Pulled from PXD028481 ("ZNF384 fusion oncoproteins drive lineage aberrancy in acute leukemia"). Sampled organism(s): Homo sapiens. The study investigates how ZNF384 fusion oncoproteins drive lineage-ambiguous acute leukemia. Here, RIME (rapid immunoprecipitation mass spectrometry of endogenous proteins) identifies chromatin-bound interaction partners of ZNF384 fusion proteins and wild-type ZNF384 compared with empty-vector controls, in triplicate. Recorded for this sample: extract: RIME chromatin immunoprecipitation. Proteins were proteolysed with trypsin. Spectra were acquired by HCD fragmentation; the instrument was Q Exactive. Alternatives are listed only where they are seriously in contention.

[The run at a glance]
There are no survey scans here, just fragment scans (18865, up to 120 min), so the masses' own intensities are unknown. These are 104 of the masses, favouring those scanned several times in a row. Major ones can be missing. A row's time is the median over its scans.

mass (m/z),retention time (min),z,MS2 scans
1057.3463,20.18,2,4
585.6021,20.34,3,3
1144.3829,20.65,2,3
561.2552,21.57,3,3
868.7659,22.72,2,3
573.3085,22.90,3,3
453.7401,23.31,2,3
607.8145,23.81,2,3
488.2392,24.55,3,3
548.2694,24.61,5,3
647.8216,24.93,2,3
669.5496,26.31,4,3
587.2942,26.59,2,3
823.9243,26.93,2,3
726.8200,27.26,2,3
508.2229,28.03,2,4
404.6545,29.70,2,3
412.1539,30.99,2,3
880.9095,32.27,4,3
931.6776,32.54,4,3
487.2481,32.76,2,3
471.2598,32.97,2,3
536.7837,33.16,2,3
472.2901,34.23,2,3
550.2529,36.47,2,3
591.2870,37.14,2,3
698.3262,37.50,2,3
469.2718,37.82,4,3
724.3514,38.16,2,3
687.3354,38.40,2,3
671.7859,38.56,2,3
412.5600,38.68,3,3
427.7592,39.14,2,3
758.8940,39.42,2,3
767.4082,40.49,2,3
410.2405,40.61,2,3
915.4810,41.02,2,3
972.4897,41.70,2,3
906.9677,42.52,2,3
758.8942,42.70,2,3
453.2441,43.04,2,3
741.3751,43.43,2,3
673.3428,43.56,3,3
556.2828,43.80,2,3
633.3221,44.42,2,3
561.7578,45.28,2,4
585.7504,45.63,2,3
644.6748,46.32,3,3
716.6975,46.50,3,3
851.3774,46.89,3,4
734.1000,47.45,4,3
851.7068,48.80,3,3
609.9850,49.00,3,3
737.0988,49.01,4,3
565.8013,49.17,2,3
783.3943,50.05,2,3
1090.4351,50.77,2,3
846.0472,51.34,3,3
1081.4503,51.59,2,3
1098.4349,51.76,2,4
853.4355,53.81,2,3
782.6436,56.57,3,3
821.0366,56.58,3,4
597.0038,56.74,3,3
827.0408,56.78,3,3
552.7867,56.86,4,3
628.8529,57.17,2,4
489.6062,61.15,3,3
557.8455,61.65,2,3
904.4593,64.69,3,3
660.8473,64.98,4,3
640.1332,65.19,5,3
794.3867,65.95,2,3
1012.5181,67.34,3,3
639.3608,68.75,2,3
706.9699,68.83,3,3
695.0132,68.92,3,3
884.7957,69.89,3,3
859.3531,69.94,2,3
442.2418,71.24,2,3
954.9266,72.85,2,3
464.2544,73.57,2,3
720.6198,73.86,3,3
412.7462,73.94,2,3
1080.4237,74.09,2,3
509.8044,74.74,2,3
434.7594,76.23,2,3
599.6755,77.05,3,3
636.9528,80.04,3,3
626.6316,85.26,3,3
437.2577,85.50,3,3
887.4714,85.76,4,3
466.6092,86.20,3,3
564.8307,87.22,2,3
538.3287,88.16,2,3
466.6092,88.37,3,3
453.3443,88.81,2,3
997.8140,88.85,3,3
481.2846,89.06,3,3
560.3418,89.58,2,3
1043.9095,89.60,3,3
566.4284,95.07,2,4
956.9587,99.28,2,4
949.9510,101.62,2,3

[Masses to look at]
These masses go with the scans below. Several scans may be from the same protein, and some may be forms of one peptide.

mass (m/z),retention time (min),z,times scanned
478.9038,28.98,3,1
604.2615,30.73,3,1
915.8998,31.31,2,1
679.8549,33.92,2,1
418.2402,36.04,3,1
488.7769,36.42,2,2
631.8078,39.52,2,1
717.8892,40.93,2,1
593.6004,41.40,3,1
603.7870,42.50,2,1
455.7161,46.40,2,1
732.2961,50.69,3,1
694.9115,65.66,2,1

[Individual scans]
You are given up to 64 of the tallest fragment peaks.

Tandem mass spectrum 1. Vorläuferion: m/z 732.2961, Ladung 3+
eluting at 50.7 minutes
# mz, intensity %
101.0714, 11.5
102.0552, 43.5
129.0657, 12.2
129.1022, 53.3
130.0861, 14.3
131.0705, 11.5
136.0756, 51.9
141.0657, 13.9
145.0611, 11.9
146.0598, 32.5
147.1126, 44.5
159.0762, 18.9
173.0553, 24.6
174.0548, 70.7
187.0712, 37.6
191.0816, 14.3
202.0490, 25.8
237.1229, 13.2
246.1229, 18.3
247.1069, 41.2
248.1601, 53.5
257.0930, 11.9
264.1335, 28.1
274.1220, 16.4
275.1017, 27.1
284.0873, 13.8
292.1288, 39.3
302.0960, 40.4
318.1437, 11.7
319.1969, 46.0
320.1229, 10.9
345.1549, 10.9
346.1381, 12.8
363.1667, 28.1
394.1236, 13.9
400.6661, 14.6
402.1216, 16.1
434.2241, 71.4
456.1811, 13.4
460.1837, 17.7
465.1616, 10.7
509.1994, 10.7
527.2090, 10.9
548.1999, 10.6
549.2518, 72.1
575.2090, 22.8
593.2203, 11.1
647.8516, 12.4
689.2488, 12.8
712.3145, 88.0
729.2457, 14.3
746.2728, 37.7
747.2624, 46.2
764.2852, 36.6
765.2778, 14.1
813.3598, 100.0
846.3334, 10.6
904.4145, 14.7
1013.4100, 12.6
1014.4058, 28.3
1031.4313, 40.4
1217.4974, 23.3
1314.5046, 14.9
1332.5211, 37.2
Suggested sequence: unknown

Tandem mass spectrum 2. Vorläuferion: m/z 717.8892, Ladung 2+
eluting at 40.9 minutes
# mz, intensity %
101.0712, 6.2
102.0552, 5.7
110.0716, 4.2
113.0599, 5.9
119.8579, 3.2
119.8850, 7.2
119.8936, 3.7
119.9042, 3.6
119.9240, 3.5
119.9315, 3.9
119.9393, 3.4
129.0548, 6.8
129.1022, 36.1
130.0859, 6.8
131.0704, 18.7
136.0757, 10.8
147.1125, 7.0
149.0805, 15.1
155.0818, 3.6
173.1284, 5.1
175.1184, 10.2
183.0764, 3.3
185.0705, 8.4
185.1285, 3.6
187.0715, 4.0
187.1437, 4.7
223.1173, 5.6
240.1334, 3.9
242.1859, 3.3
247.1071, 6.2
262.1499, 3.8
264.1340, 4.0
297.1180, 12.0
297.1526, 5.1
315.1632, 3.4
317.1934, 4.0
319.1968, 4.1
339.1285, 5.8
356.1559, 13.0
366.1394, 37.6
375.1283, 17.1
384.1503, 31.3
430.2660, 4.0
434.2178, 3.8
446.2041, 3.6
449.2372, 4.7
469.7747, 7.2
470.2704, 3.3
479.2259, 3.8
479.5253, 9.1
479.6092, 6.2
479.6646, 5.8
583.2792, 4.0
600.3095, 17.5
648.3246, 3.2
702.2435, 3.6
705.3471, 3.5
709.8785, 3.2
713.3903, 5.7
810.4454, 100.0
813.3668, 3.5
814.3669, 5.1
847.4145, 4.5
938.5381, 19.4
Suggested sequence: [Gln->pyro-Glu]-QANSLKPLPGEAAR
Assignment confidence: 99%
Source protein: BTB/POZ domain-containing protein KCTD18 (KCTD18, Q6PI47)
Labelled peaks: 175.1184 = y1 | 317.1934 = y3 | 600.3095 = y6 | 713.3903 = y7 | 810.4454 = y8 | 938.5381 = y9 | 469.7747 = y9^2+ | 183.0764 = b2 | 297.1180 = b3 | 384.1503 = b4 | 583.2792 = y6-17 | 366.1394 = b4-18 | 479.2259 = b5-18 | 705.3471 = b7-17 | 155.0818 = a2 | 356.1559 = a4 | 187.0715 = int(GE) | 242.1859 = int(LK) | 297.1526 = int(NSL-18) | 315.1632 = int(NSL) | 101.0712 = imm(Q) | 102.0552 = imm(E)

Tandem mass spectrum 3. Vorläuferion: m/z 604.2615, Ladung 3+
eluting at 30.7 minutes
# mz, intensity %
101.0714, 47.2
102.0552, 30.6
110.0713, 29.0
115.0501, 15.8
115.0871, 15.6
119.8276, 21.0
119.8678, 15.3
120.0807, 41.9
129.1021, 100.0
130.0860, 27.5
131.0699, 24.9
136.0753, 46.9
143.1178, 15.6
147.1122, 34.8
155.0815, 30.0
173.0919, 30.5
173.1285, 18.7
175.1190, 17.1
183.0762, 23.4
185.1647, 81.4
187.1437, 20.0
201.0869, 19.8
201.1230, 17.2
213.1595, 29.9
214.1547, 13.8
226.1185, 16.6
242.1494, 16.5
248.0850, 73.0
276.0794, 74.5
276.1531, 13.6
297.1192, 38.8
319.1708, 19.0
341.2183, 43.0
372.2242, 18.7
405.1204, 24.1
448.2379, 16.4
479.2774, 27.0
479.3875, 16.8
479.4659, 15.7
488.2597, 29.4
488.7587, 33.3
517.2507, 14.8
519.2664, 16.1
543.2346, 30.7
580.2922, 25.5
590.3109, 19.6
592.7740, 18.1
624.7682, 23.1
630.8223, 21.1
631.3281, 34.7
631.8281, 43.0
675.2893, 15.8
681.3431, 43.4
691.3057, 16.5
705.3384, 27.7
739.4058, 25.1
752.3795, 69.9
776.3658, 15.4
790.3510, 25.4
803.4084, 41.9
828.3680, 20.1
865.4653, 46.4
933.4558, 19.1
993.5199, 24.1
Suggested sequence: EANFTVSSM[Oxidation]HGDM[Oxidation]PQK
Assignment confidence: 99%
Source protein: Eukaryotic initiation factor 4A-III (EIF4A3, P38919)
Labelled peaks: 147.1122 = y1 | 372.2242 = y3 | 519.2664 = y4 | 691.3057 = y6 | 828.3680 = y7 | 624.7682 = y11^2+ | 675.2893 = y12^2+ | 201.0869 = b2 | 129.1021 = y1-18 | 130.0860 = y1-17 | 592.7740 = y11-64^2+ | 183.0762 = b2-18 | 297.1192 = b3-18 | 102.0552 = a1 | 173.0919 = a2 | 101.0714 = imm(Q) | 110.0713 = imm(H) | 120.0807 = imm(F)

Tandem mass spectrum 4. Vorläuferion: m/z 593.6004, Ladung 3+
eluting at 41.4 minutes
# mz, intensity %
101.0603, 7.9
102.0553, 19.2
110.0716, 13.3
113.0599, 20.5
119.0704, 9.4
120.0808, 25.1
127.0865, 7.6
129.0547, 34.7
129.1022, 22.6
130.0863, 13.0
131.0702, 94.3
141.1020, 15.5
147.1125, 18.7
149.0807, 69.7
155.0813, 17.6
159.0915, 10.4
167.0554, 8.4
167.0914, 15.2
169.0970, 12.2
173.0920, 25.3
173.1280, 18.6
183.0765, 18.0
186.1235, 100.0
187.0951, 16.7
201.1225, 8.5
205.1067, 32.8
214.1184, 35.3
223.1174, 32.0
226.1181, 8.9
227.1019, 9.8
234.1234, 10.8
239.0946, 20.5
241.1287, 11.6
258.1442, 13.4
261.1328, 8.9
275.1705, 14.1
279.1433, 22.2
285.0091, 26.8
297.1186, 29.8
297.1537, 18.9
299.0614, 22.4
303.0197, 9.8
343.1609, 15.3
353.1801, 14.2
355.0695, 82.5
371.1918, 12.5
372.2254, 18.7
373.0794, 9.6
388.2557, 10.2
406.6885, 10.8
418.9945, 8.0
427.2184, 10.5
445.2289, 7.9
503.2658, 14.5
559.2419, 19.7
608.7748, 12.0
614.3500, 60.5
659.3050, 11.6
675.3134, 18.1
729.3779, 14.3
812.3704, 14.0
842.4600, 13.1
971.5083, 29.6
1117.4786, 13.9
Relative to scan 3, this peptide measures about 31.98 Da lighter. Shared peaks include scan 3's y1 and y3. Moved by the same mass, divided by the ion's charge: scan 3's y11^2+ to 608.7748, y12^2+ to 659.3050.
Suggested sequence: EANFTVSSMHGDMPQK
Assignment confidence: 99%
Source protein: Eukaryotic initiation factor 4A-III (EIF4A3, P38919)
Labelled peaks: 147.1125 = y1 | 275.1705 = y2 | 372.2254 = y3 | 503.2658 = y4 | 675.3134 = y6 | 812.3704 = y7 | 406.6885 = y7^2+ | 1117.4786 = y10 | 559.2419 = y10^2+ | 608.7748 = y11^2+ | 659.3050 = y12^2+ | 129.1022 = y1-18 | 130.0863 = y1-17 | 258.1442 = y2-17 | 183.0765 = b2-18 | 297.1186 = b3-18 | 102.0553 = a1 | 173.0920 = a2 | 110.0716 = imm(H) | 120.0808 = imm(F)

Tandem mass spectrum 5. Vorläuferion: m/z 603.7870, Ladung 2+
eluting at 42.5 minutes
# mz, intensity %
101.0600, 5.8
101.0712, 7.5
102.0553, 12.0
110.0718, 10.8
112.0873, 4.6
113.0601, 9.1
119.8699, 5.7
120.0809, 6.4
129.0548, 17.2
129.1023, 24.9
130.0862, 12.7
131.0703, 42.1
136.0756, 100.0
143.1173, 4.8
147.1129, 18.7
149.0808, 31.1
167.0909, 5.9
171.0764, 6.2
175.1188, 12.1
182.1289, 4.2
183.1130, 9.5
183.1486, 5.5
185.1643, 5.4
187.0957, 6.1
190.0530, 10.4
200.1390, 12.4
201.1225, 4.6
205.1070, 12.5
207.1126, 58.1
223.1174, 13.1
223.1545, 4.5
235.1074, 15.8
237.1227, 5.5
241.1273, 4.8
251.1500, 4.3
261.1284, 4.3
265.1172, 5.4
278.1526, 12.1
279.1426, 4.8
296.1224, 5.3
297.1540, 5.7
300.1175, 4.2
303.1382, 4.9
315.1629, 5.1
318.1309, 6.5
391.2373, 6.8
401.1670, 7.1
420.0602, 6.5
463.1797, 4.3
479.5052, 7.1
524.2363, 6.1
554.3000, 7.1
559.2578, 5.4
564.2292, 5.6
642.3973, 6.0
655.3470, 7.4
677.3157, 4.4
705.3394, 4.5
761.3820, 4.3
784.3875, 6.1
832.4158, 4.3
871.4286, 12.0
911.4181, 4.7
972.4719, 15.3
Suggested sequence: AYTSETYLMK
Assignment confidence: 99%
Source protein: Zinc finger protein 384 (ZNF384, Q8TF68) (or a close relative)
Labelled peaks: 147.1129 = y1 | 278.1526 = y2 | 391.2373 = y3 | 554.3000 = y4 | 655.3470 = y5 | 784.3875 = y6 | 871.4286 = y7 | 972.4719 = y8 | 235.1074 = b2 | 129.1023 = y1-18 | 130.0862 = y1-17 | 261.1284 = y2-17 | 911.4181 = b8-18 | 207.1126 = a2 | 237.1227 = int(YT-28) | 265.1172 = int(YT) | 300.1175 = int(TSE-18) | 318.1309 = int(TSE) | 102.0553 = imm(E) | 136.0756 = imm(Y)

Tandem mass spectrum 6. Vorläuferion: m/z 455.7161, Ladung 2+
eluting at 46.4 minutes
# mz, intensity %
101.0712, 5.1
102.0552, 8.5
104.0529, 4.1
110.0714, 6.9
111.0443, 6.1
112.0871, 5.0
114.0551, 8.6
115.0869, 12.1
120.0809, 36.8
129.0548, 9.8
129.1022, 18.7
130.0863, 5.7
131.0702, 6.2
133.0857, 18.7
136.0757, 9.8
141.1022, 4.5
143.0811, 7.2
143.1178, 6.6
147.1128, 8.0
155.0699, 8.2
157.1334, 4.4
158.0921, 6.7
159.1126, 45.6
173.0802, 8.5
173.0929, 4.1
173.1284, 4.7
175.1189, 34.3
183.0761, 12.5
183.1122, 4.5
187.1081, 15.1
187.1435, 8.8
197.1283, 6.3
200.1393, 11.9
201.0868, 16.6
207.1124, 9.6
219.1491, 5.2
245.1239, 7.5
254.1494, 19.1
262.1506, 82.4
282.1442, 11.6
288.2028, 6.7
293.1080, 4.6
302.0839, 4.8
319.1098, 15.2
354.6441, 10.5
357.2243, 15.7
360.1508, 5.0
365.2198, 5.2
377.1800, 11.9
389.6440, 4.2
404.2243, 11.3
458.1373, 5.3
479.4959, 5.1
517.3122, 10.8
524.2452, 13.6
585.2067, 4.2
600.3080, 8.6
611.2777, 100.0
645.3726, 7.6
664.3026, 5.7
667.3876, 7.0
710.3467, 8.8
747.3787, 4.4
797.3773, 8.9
Suggested sequence: EAVSM[Oxidation]ETK
Assignment confidence: 90%
Source protein: Ubiquitin carboxyl-terminal hydrolase 31 (USP31, Q70CQ4)
Labelled peaks: 147.1128 = y1 | 524.2452 = y4 | 611.2777 = y5 | 710.3467 = y6 | 201.0868 = b2 | 129.1022 = y1-18 | 130.0863 = y1-17 | 183.0761 = b2-18 | 282.1442 = b3-18 | 102.0552 = a1 | 173.0929 = a2 | 104.0529 = imm(M)

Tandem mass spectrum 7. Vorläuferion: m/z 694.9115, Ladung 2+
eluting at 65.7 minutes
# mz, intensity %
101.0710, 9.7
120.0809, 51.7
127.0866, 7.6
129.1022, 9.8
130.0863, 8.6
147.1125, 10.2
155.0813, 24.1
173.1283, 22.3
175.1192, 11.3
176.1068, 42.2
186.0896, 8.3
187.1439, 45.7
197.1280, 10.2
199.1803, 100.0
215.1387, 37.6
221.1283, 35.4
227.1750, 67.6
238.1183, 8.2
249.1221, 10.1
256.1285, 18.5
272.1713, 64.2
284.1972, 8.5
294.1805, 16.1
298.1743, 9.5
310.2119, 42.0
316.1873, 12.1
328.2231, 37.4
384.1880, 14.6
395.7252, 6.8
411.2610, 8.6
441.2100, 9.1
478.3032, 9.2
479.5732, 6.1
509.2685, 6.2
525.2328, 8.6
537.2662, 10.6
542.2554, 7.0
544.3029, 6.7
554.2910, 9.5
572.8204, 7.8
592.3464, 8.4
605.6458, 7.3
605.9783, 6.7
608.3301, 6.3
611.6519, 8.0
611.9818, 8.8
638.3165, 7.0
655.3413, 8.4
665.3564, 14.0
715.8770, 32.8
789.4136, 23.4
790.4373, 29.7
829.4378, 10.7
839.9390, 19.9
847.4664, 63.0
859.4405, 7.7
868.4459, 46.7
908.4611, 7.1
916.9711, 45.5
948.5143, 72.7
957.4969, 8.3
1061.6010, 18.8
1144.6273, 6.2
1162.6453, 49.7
Suggested sequence: IITLTGPTNAIFK
Assignment confidence: 99%
Source protein: Poly(rC)-binding protein 1 (PCBP1, Q15365)
Labelled peaks: 147.1125 = y1 | 294.1805 = y2 | 478.3032 = y4 | 592.3464 = y5 | 790.4373 = y7 | 395.7252 = y7^2+ | 847.4664 = y8 | 948.5143 = y9 | 1061.6010 = y10 | 1162.6453 = y11 | 227.1750 = b2 | 328.2231 = b3 | 129.1022 = y1-18 | 130.0863 = y1-17 | 1144.6273 = y11-18 | 572.8204 = y11-18^2+ | 310.2119 = b3-18 | 199.1803 = a2 | 127.0866 = int(GP-28) | 155.0813 = int(GP) | 187.1439 = int(IT-28) | 197.1280 = int(IT-18) | 215.1387 = int(IT) | 238.1183 = int(TGP-18) | 256.1285 = int(TGP) | 298.1743 = int(TLT-18) | 316.1873 = int(TLT) | 384.1880 = int(PTNA) | 120.0809 = imm(F)

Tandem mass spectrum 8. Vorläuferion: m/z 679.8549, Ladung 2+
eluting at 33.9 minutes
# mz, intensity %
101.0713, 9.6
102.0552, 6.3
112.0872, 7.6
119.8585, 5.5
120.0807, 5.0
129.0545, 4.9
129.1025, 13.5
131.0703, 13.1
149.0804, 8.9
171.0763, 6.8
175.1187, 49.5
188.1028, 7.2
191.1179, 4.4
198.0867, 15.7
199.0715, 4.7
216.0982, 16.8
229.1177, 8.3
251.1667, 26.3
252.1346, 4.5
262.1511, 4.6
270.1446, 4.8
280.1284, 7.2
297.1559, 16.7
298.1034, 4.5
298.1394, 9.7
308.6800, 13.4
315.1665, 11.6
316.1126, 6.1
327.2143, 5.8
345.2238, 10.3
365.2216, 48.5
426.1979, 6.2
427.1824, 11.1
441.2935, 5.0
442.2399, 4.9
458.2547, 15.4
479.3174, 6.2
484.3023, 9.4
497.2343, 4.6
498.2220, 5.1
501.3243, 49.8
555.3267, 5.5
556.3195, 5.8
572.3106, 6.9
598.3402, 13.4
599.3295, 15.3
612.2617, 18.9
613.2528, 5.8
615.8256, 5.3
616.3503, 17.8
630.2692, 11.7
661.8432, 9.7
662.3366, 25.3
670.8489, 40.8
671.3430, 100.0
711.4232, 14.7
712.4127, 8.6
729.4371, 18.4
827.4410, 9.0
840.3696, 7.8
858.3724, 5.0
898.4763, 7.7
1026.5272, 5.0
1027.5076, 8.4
Suggested sequence: QSVEADIN[Deamidated]GLRR
Assignment confidence: 99%
Source protein: Keratin, type I cytoskeletal 10 (KRT10, P13645) (or a close relative), a common contaminant
Labelled peaks: 175.1187 = y1 | 501.3243 = y4 | 616.3503 = y5 | 729.4371 = y6 | 365.2216 = y6^2+ | 458.2547 = y8^2+ | 572.3106 = y10^2+ | 615.8256 = y11^2+ | 216.0982 = b2 | 315.1665 = b3 | 630.2692 = b6 | 484.3023 = y4-17 | 599.3295 = y5-17 | 712.4127 = y6-17 | 827.4410 = y7-17 | 898.4763 = y8-17 | 1026.5272 = y9-18 | 1027.5076 = y9-17 | 198.0867 = b2-18 | 199.0715 = b2-17 | 297.1559 = b3-18 | 298.1394 = b3-17 | 426.1979 = b4-18 | 427.1824 = b4-17 | 497.2343 = b5-18 | 498.2220 = b5-17 | 612.2617 = b6-18 | 613.2528 = b6-17 | 840.3696 = b8-18 | 101.0713 = a1 | 188.1028 = a2 | 670.8489 = p-18^2+ | 671.3430 = p-17^2+ | 229.1177 = int(VE) | 298.1034 = int(EAD-18) | 316.1126 = int(EAD) | 327.2143 = int(GLR) | 442.2399 = int(N[Deamidated]GLR) | 102.0552 = imm(E) | 112.0872 = imm(R-17)

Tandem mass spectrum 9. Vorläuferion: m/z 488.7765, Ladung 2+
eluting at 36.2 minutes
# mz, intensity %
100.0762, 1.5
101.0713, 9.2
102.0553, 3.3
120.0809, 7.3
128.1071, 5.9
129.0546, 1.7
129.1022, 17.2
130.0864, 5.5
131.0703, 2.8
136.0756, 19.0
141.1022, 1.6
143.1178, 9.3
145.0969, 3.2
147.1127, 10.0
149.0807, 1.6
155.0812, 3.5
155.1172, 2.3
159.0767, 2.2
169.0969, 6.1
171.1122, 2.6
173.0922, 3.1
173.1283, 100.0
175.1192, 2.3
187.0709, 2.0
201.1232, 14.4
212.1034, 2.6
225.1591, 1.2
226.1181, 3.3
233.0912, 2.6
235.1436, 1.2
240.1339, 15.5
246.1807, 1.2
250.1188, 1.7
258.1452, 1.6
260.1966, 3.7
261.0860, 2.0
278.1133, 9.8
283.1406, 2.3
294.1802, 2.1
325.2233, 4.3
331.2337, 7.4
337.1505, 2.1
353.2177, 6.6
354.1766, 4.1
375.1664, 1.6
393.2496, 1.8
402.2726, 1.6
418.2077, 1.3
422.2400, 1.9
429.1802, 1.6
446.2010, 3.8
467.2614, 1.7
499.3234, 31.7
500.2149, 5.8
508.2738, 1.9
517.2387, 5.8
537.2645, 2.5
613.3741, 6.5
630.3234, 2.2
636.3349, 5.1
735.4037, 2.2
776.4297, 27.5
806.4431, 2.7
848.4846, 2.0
Suggested sequence: TVYNPAALK
Assignment confidence: 99%
Source protein: RNA-binding protein 26 (RBM26, Q5T8P6)
Labelled peaks: 147.1127 = y1 | 260.1966 = y2 | 331.2337 = y3 | 402.2726 = y4 | 499.3234 = y5 | 776.4297 = y7 | 201.1232 = b2 | 129.1022 = y1-18 | 130.0864 = y1-17 | 173.1283 = a2 | 141.1022 = int(PA-28) | 169.0969 = int(PA) | 212.1034 = int(NP) | 240.1339 = int(PAA) | 250.1188 = int(YN-28) | 278.1133 = int(YN) | 283.1406 = int(NPA) | 353.2177 = int(PAAL) | 354.1766 = int(NPAA) | 375.1664 = int(YNP) | 446.2010 = int(YNPA) | 136.0756 = imm(Y)

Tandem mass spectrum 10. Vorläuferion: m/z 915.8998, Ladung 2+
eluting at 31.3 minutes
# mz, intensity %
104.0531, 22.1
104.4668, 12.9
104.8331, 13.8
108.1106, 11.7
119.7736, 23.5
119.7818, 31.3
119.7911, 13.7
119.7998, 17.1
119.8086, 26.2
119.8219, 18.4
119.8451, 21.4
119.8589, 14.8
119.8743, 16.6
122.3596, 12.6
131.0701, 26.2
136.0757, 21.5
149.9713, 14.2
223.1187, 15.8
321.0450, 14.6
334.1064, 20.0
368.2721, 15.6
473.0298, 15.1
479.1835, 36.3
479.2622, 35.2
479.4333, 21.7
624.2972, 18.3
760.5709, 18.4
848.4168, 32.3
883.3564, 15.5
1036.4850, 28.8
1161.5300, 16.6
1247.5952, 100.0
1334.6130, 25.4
Suggested sequence: MSDYSPNSTGSVQNTSR
Assignment confidence: 90%
Source protein: 3'-5' RNA nuclease TATDN2 (TATDN2, Q93075)
Labelled peaks: 848.4168 = y8 | 1036.4850 = y10 | 1247.5952 = y12 | 624.2972 = y12^2+ | 1334.6130 = y13 | 334.1064 = b3 | 104.0531 = imm(M) | 136.0757 = imm(Y)

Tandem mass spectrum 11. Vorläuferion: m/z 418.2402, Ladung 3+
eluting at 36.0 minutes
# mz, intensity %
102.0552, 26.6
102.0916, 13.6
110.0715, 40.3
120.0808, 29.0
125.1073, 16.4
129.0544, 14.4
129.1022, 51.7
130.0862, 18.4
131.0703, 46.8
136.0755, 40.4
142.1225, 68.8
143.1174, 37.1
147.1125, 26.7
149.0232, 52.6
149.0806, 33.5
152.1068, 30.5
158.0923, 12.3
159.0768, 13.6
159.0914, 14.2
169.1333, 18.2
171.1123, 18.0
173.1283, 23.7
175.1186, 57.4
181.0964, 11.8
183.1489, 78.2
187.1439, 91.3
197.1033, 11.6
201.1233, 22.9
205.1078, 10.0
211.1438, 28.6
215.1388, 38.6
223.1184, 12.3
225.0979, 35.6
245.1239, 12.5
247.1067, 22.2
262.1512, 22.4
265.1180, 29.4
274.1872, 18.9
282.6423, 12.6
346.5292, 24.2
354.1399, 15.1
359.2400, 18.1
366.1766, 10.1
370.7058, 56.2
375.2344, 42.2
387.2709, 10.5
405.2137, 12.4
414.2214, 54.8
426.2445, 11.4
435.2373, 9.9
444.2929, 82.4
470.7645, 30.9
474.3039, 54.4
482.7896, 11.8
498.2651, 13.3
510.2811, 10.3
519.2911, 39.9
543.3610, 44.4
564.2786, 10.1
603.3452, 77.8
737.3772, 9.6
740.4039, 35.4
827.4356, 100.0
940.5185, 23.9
Suggested sequence: LTPLSHEVISR selected as M+1
Assignment confidence: 90%
Source protein: Eukaryotic translation initiation factor 2 subunit 3 (EIF2S3, P41091) (or a close relative)
Labelled peaks: 175.1186 = y1 | 262.1512 = y2 | 375.2344 = y3 | 474.3039 = y4 | 603.3452 = y5 | 740.4039 = y6 | 370.7058 = y6^2+ | 827.4356 = y7 | 414.2214 = y7^2+ | 940.5185 = y8 | 470.7645 = y8^2+ | 519.2911 = y9^2+ | 346.5292 = y9^3+ | 215.1388 = b2 | 158.0923 = y1-17 | 245.1239 = y2-17 | 405.2137 = y7-18^2+ | 510.2811 = y9-18^2+ | 187.1439 = a2 | 173.1283 = int(LS-28) | 183.1489 = int(PL-28) | 197.1033 = int(SH-28) | 201.1233 = int(LS) | 211.1438 = int(PL) | 225.0979 = int(SH) | 354.1399 = int(SHE) | 366.1766 = int(HEV) | 435.2373 = int(PLSH) | 564.2786 = int(PLSHE) | 102.0552 = imm(E) | 110.0715 = imm(H)

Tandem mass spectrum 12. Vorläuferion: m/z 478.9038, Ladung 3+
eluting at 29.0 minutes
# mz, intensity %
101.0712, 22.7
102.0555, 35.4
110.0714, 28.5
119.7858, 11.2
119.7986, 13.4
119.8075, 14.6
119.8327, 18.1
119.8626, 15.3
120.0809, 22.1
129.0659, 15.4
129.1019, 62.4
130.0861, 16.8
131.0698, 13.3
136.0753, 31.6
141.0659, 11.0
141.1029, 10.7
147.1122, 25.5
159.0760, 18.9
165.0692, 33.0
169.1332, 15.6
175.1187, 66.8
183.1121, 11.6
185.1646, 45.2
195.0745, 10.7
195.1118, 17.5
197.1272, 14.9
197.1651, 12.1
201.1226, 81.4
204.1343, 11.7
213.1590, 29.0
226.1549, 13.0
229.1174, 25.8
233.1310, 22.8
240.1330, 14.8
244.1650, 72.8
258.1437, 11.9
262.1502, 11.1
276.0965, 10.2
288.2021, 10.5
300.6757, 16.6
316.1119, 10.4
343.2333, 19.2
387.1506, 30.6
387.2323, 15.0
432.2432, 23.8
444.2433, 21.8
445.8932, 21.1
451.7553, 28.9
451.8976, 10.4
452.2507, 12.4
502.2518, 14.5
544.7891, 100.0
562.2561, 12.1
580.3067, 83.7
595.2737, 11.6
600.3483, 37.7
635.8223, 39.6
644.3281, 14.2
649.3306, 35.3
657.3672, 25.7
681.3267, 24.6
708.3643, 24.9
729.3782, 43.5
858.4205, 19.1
Suggested sequence: M[Oxidation]QAGEEVTELRR
Assignment confidence: 99%
Source protein: RNA-binding protein 26 (RBM26, Q5T8P6)
Labelled peaks: 175.1187 = y1 | 387.2323 = y6^2+ | 451.7553 = y7^2+ | 544.7891 = y9^2+ | 580.3067 = y10^2+ | 644.3281 = y11^2+ | 276.0965 = b2 | 657.3672 = y5-17 | 635.8223 = y11-17^2+ | 316.1119 = int(GEE) | 387.1506 = int(AGEE) | 101.0712 = imm(Q) | 102.0555 = imm(E)

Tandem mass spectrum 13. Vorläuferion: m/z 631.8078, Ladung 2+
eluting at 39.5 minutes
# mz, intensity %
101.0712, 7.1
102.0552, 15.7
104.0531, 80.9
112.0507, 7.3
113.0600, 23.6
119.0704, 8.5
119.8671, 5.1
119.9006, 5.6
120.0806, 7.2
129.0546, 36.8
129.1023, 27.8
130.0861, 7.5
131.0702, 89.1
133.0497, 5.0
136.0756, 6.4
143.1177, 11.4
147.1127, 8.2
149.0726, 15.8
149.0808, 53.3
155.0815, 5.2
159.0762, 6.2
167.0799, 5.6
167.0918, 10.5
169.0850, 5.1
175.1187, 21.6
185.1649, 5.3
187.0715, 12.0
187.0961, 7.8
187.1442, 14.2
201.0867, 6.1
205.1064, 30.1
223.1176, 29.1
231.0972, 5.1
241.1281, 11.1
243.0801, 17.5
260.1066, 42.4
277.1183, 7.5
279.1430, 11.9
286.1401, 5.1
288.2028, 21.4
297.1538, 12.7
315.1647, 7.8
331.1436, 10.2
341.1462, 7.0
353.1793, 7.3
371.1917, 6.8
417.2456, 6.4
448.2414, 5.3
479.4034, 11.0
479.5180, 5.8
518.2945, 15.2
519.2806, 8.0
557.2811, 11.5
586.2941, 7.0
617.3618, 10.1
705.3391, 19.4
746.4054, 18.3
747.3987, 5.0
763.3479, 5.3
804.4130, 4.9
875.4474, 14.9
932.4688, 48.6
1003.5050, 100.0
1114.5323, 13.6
Suggested sequence: MQAGEEVTELR
Assignment confidence: 99%
Source protein: RNA-binding protein 26 (RBM26, Q5T8P6)
Labelled peaks: 175.1187 = y1 | 288.2028 = y2 | 417.2456 = y3 | 518.2945 = y4 | 617.3618 = y5 | 746.4054 = y6 | 875.4474 = y7 | 932.4688 = y8 | 1003.5050 = y9 | 260.1066 = b2 | 331.1436 = b3 | 1114.5323 = y10-17 | 557.2811 = y10-18^2+ | 243.0801 = b2-17 | 159.0762 = int(GE-28) | 187.0715 = int(GE) | 231.0972 = int(TE) | 101.0712 = imm(Q) | 102.0552 = imm(E) | 104.0531 = imm(M)

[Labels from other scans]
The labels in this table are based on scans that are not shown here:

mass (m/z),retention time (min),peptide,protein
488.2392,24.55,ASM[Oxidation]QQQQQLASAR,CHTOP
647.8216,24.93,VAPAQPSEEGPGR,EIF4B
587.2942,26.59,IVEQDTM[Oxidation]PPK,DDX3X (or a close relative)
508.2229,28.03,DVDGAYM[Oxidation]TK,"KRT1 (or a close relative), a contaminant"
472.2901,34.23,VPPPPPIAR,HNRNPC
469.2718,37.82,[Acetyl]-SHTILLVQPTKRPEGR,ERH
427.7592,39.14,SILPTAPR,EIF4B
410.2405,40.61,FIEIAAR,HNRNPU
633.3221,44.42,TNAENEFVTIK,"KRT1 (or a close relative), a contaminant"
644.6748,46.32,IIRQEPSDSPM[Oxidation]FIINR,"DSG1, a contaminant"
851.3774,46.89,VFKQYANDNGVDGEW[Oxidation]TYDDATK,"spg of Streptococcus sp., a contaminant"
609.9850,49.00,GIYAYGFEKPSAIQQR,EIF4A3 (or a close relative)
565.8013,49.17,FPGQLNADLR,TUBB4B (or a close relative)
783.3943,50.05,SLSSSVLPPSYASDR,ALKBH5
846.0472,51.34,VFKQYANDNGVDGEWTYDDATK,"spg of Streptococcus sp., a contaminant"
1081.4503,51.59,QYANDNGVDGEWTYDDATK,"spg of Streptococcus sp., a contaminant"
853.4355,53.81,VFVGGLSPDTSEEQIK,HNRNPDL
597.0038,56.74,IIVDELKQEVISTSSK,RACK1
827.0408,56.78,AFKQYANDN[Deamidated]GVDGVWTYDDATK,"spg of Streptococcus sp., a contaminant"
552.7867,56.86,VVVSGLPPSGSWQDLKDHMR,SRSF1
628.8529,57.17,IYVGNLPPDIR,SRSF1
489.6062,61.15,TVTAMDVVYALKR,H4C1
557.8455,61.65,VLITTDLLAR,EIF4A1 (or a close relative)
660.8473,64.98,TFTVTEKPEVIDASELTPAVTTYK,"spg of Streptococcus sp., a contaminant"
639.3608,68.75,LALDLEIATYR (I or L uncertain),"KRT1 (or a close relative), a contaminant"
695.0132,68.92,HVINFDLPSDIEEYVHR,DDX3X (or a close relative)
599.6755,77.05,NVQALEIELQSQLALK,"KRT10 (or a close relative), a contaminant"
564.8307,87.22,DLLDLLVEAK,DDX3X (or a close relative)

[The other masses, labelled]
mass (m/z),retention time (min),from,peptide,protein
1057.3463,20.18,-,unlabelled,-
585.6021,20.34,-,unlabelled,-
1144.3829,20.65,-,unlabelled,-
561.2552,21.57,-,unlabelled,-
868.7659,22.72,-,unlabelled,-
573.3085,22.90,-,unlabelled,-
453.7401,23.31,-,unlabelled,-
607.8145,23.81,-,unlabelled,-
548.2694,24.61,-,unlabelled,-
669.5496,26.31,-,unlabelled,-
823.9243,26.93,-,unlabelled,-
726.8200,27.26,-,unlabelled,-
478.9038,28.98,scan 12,M[Oxidation]QAGEEVTELRR,RBM26
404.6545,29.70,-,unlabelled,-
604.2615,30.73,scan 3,EANFTVSSM[Oxidation]HGDM[Oxidation]PQK,EIF4A3
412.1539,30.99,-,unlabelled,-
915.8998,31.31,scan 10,MSDYSPNSTGSVQNTSR,TATDN2
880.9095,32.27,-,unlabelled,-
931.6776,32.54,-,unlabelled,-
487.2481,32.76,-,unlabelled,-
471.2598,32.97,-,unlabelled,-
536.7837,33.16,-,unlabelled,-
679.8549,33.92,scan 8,QSVEADIN[Deamidated]GLRR,"KRT10 (or a close relative), a contaminant"
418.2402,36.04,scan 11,LTPLSHEVISR selected as M+1,EIF2S3 (or a close relative)
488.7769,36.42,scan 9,TVYNPAALK,RBM26
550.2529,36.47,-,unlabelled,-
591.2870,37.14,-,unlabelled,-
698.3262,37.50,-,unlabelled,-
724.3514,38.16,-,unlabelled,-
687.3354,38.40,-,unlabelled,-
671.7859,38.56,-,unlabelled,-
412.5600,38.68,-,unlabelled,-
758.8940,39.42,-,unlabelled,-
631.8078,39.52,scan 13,MQAGEEVTELR,RBM26
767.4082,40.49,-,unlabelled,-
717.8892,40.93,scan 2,[Gln->pyro-Glu]-QANSLKPLPGEAAR,KCTD18
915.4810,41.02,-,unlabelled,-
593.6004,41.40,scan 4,EANFTVSSMHGDMPQK,EIF4A3
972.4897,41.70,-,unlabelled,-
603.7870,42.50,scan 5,AYTSETYLMK,ZNF384 (or a close relative)
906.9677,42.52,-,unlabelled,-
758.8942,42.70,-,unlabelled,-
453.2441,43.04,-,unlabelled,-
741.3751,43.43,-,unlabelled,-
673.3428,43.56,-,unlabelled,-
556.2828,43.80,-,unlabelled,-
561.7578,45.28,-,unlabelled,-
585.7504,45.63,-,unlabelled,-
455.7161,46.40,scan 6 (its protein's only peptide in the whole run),EAVSM[Oxidation]ETK,USP31 (rests on one peptide)
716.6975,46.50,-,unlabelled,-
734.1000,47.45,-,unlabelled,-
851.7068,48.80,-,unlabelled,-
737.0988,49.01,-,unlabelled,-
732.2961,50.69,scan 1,unlabelled,-
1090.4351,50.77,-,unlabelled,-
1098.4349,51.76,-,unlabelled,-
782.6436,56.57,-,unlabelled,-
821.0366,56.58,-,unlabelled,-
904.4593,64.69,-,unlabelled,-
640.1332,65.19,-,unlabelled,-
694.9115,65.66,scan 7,IITLTGPTNAIFK,PCBP1
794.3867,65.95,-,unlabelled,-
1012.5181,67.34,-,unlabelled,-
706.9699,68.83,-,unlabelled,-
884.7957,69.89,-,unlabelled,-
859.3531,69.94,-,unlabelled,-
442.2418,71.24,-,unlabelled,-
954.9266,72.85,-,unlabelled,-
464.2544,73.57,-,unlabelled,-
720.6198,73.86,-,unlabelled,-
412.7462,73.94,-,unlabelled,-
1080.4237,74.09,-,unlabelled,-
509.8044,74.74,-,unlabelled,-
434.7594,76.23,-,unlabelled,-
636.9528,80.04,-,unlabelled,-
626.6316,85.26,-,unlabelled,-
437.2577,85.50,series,"likely an ethoxylated polymer, one of a series with steps of C2H4O",-
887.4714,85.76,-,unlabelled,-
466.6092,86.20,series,"likely an ethoxylated polymer, one of a series with steps of C2H4O",-
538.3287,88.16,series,"likely an ethoxylated polymer, one of a series with steps of C2H4O",-
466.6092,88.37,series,"likely an ethoxylated polymer, one of a series with steps of C2H4O",-
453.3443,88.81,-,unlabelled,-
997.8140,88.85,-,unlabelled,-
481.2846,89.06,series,"likely an ethoxylated polymer, one of a series with steps of C2H4O",-
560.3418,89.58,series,"likely an ethoxylated polymer, one of a series with steps of C2H4O",-
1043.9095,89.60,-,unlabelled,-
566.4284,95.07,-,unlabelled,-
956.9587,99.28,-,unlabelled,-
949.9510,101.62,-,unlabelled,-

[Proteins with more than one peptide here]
- Scans 9, 12 and 13: 3 peptides of RNA-binding protein 26 (RBM26, Q5T8P6). These scans cover residues 697-705 and 825-836 of its 1007 residues.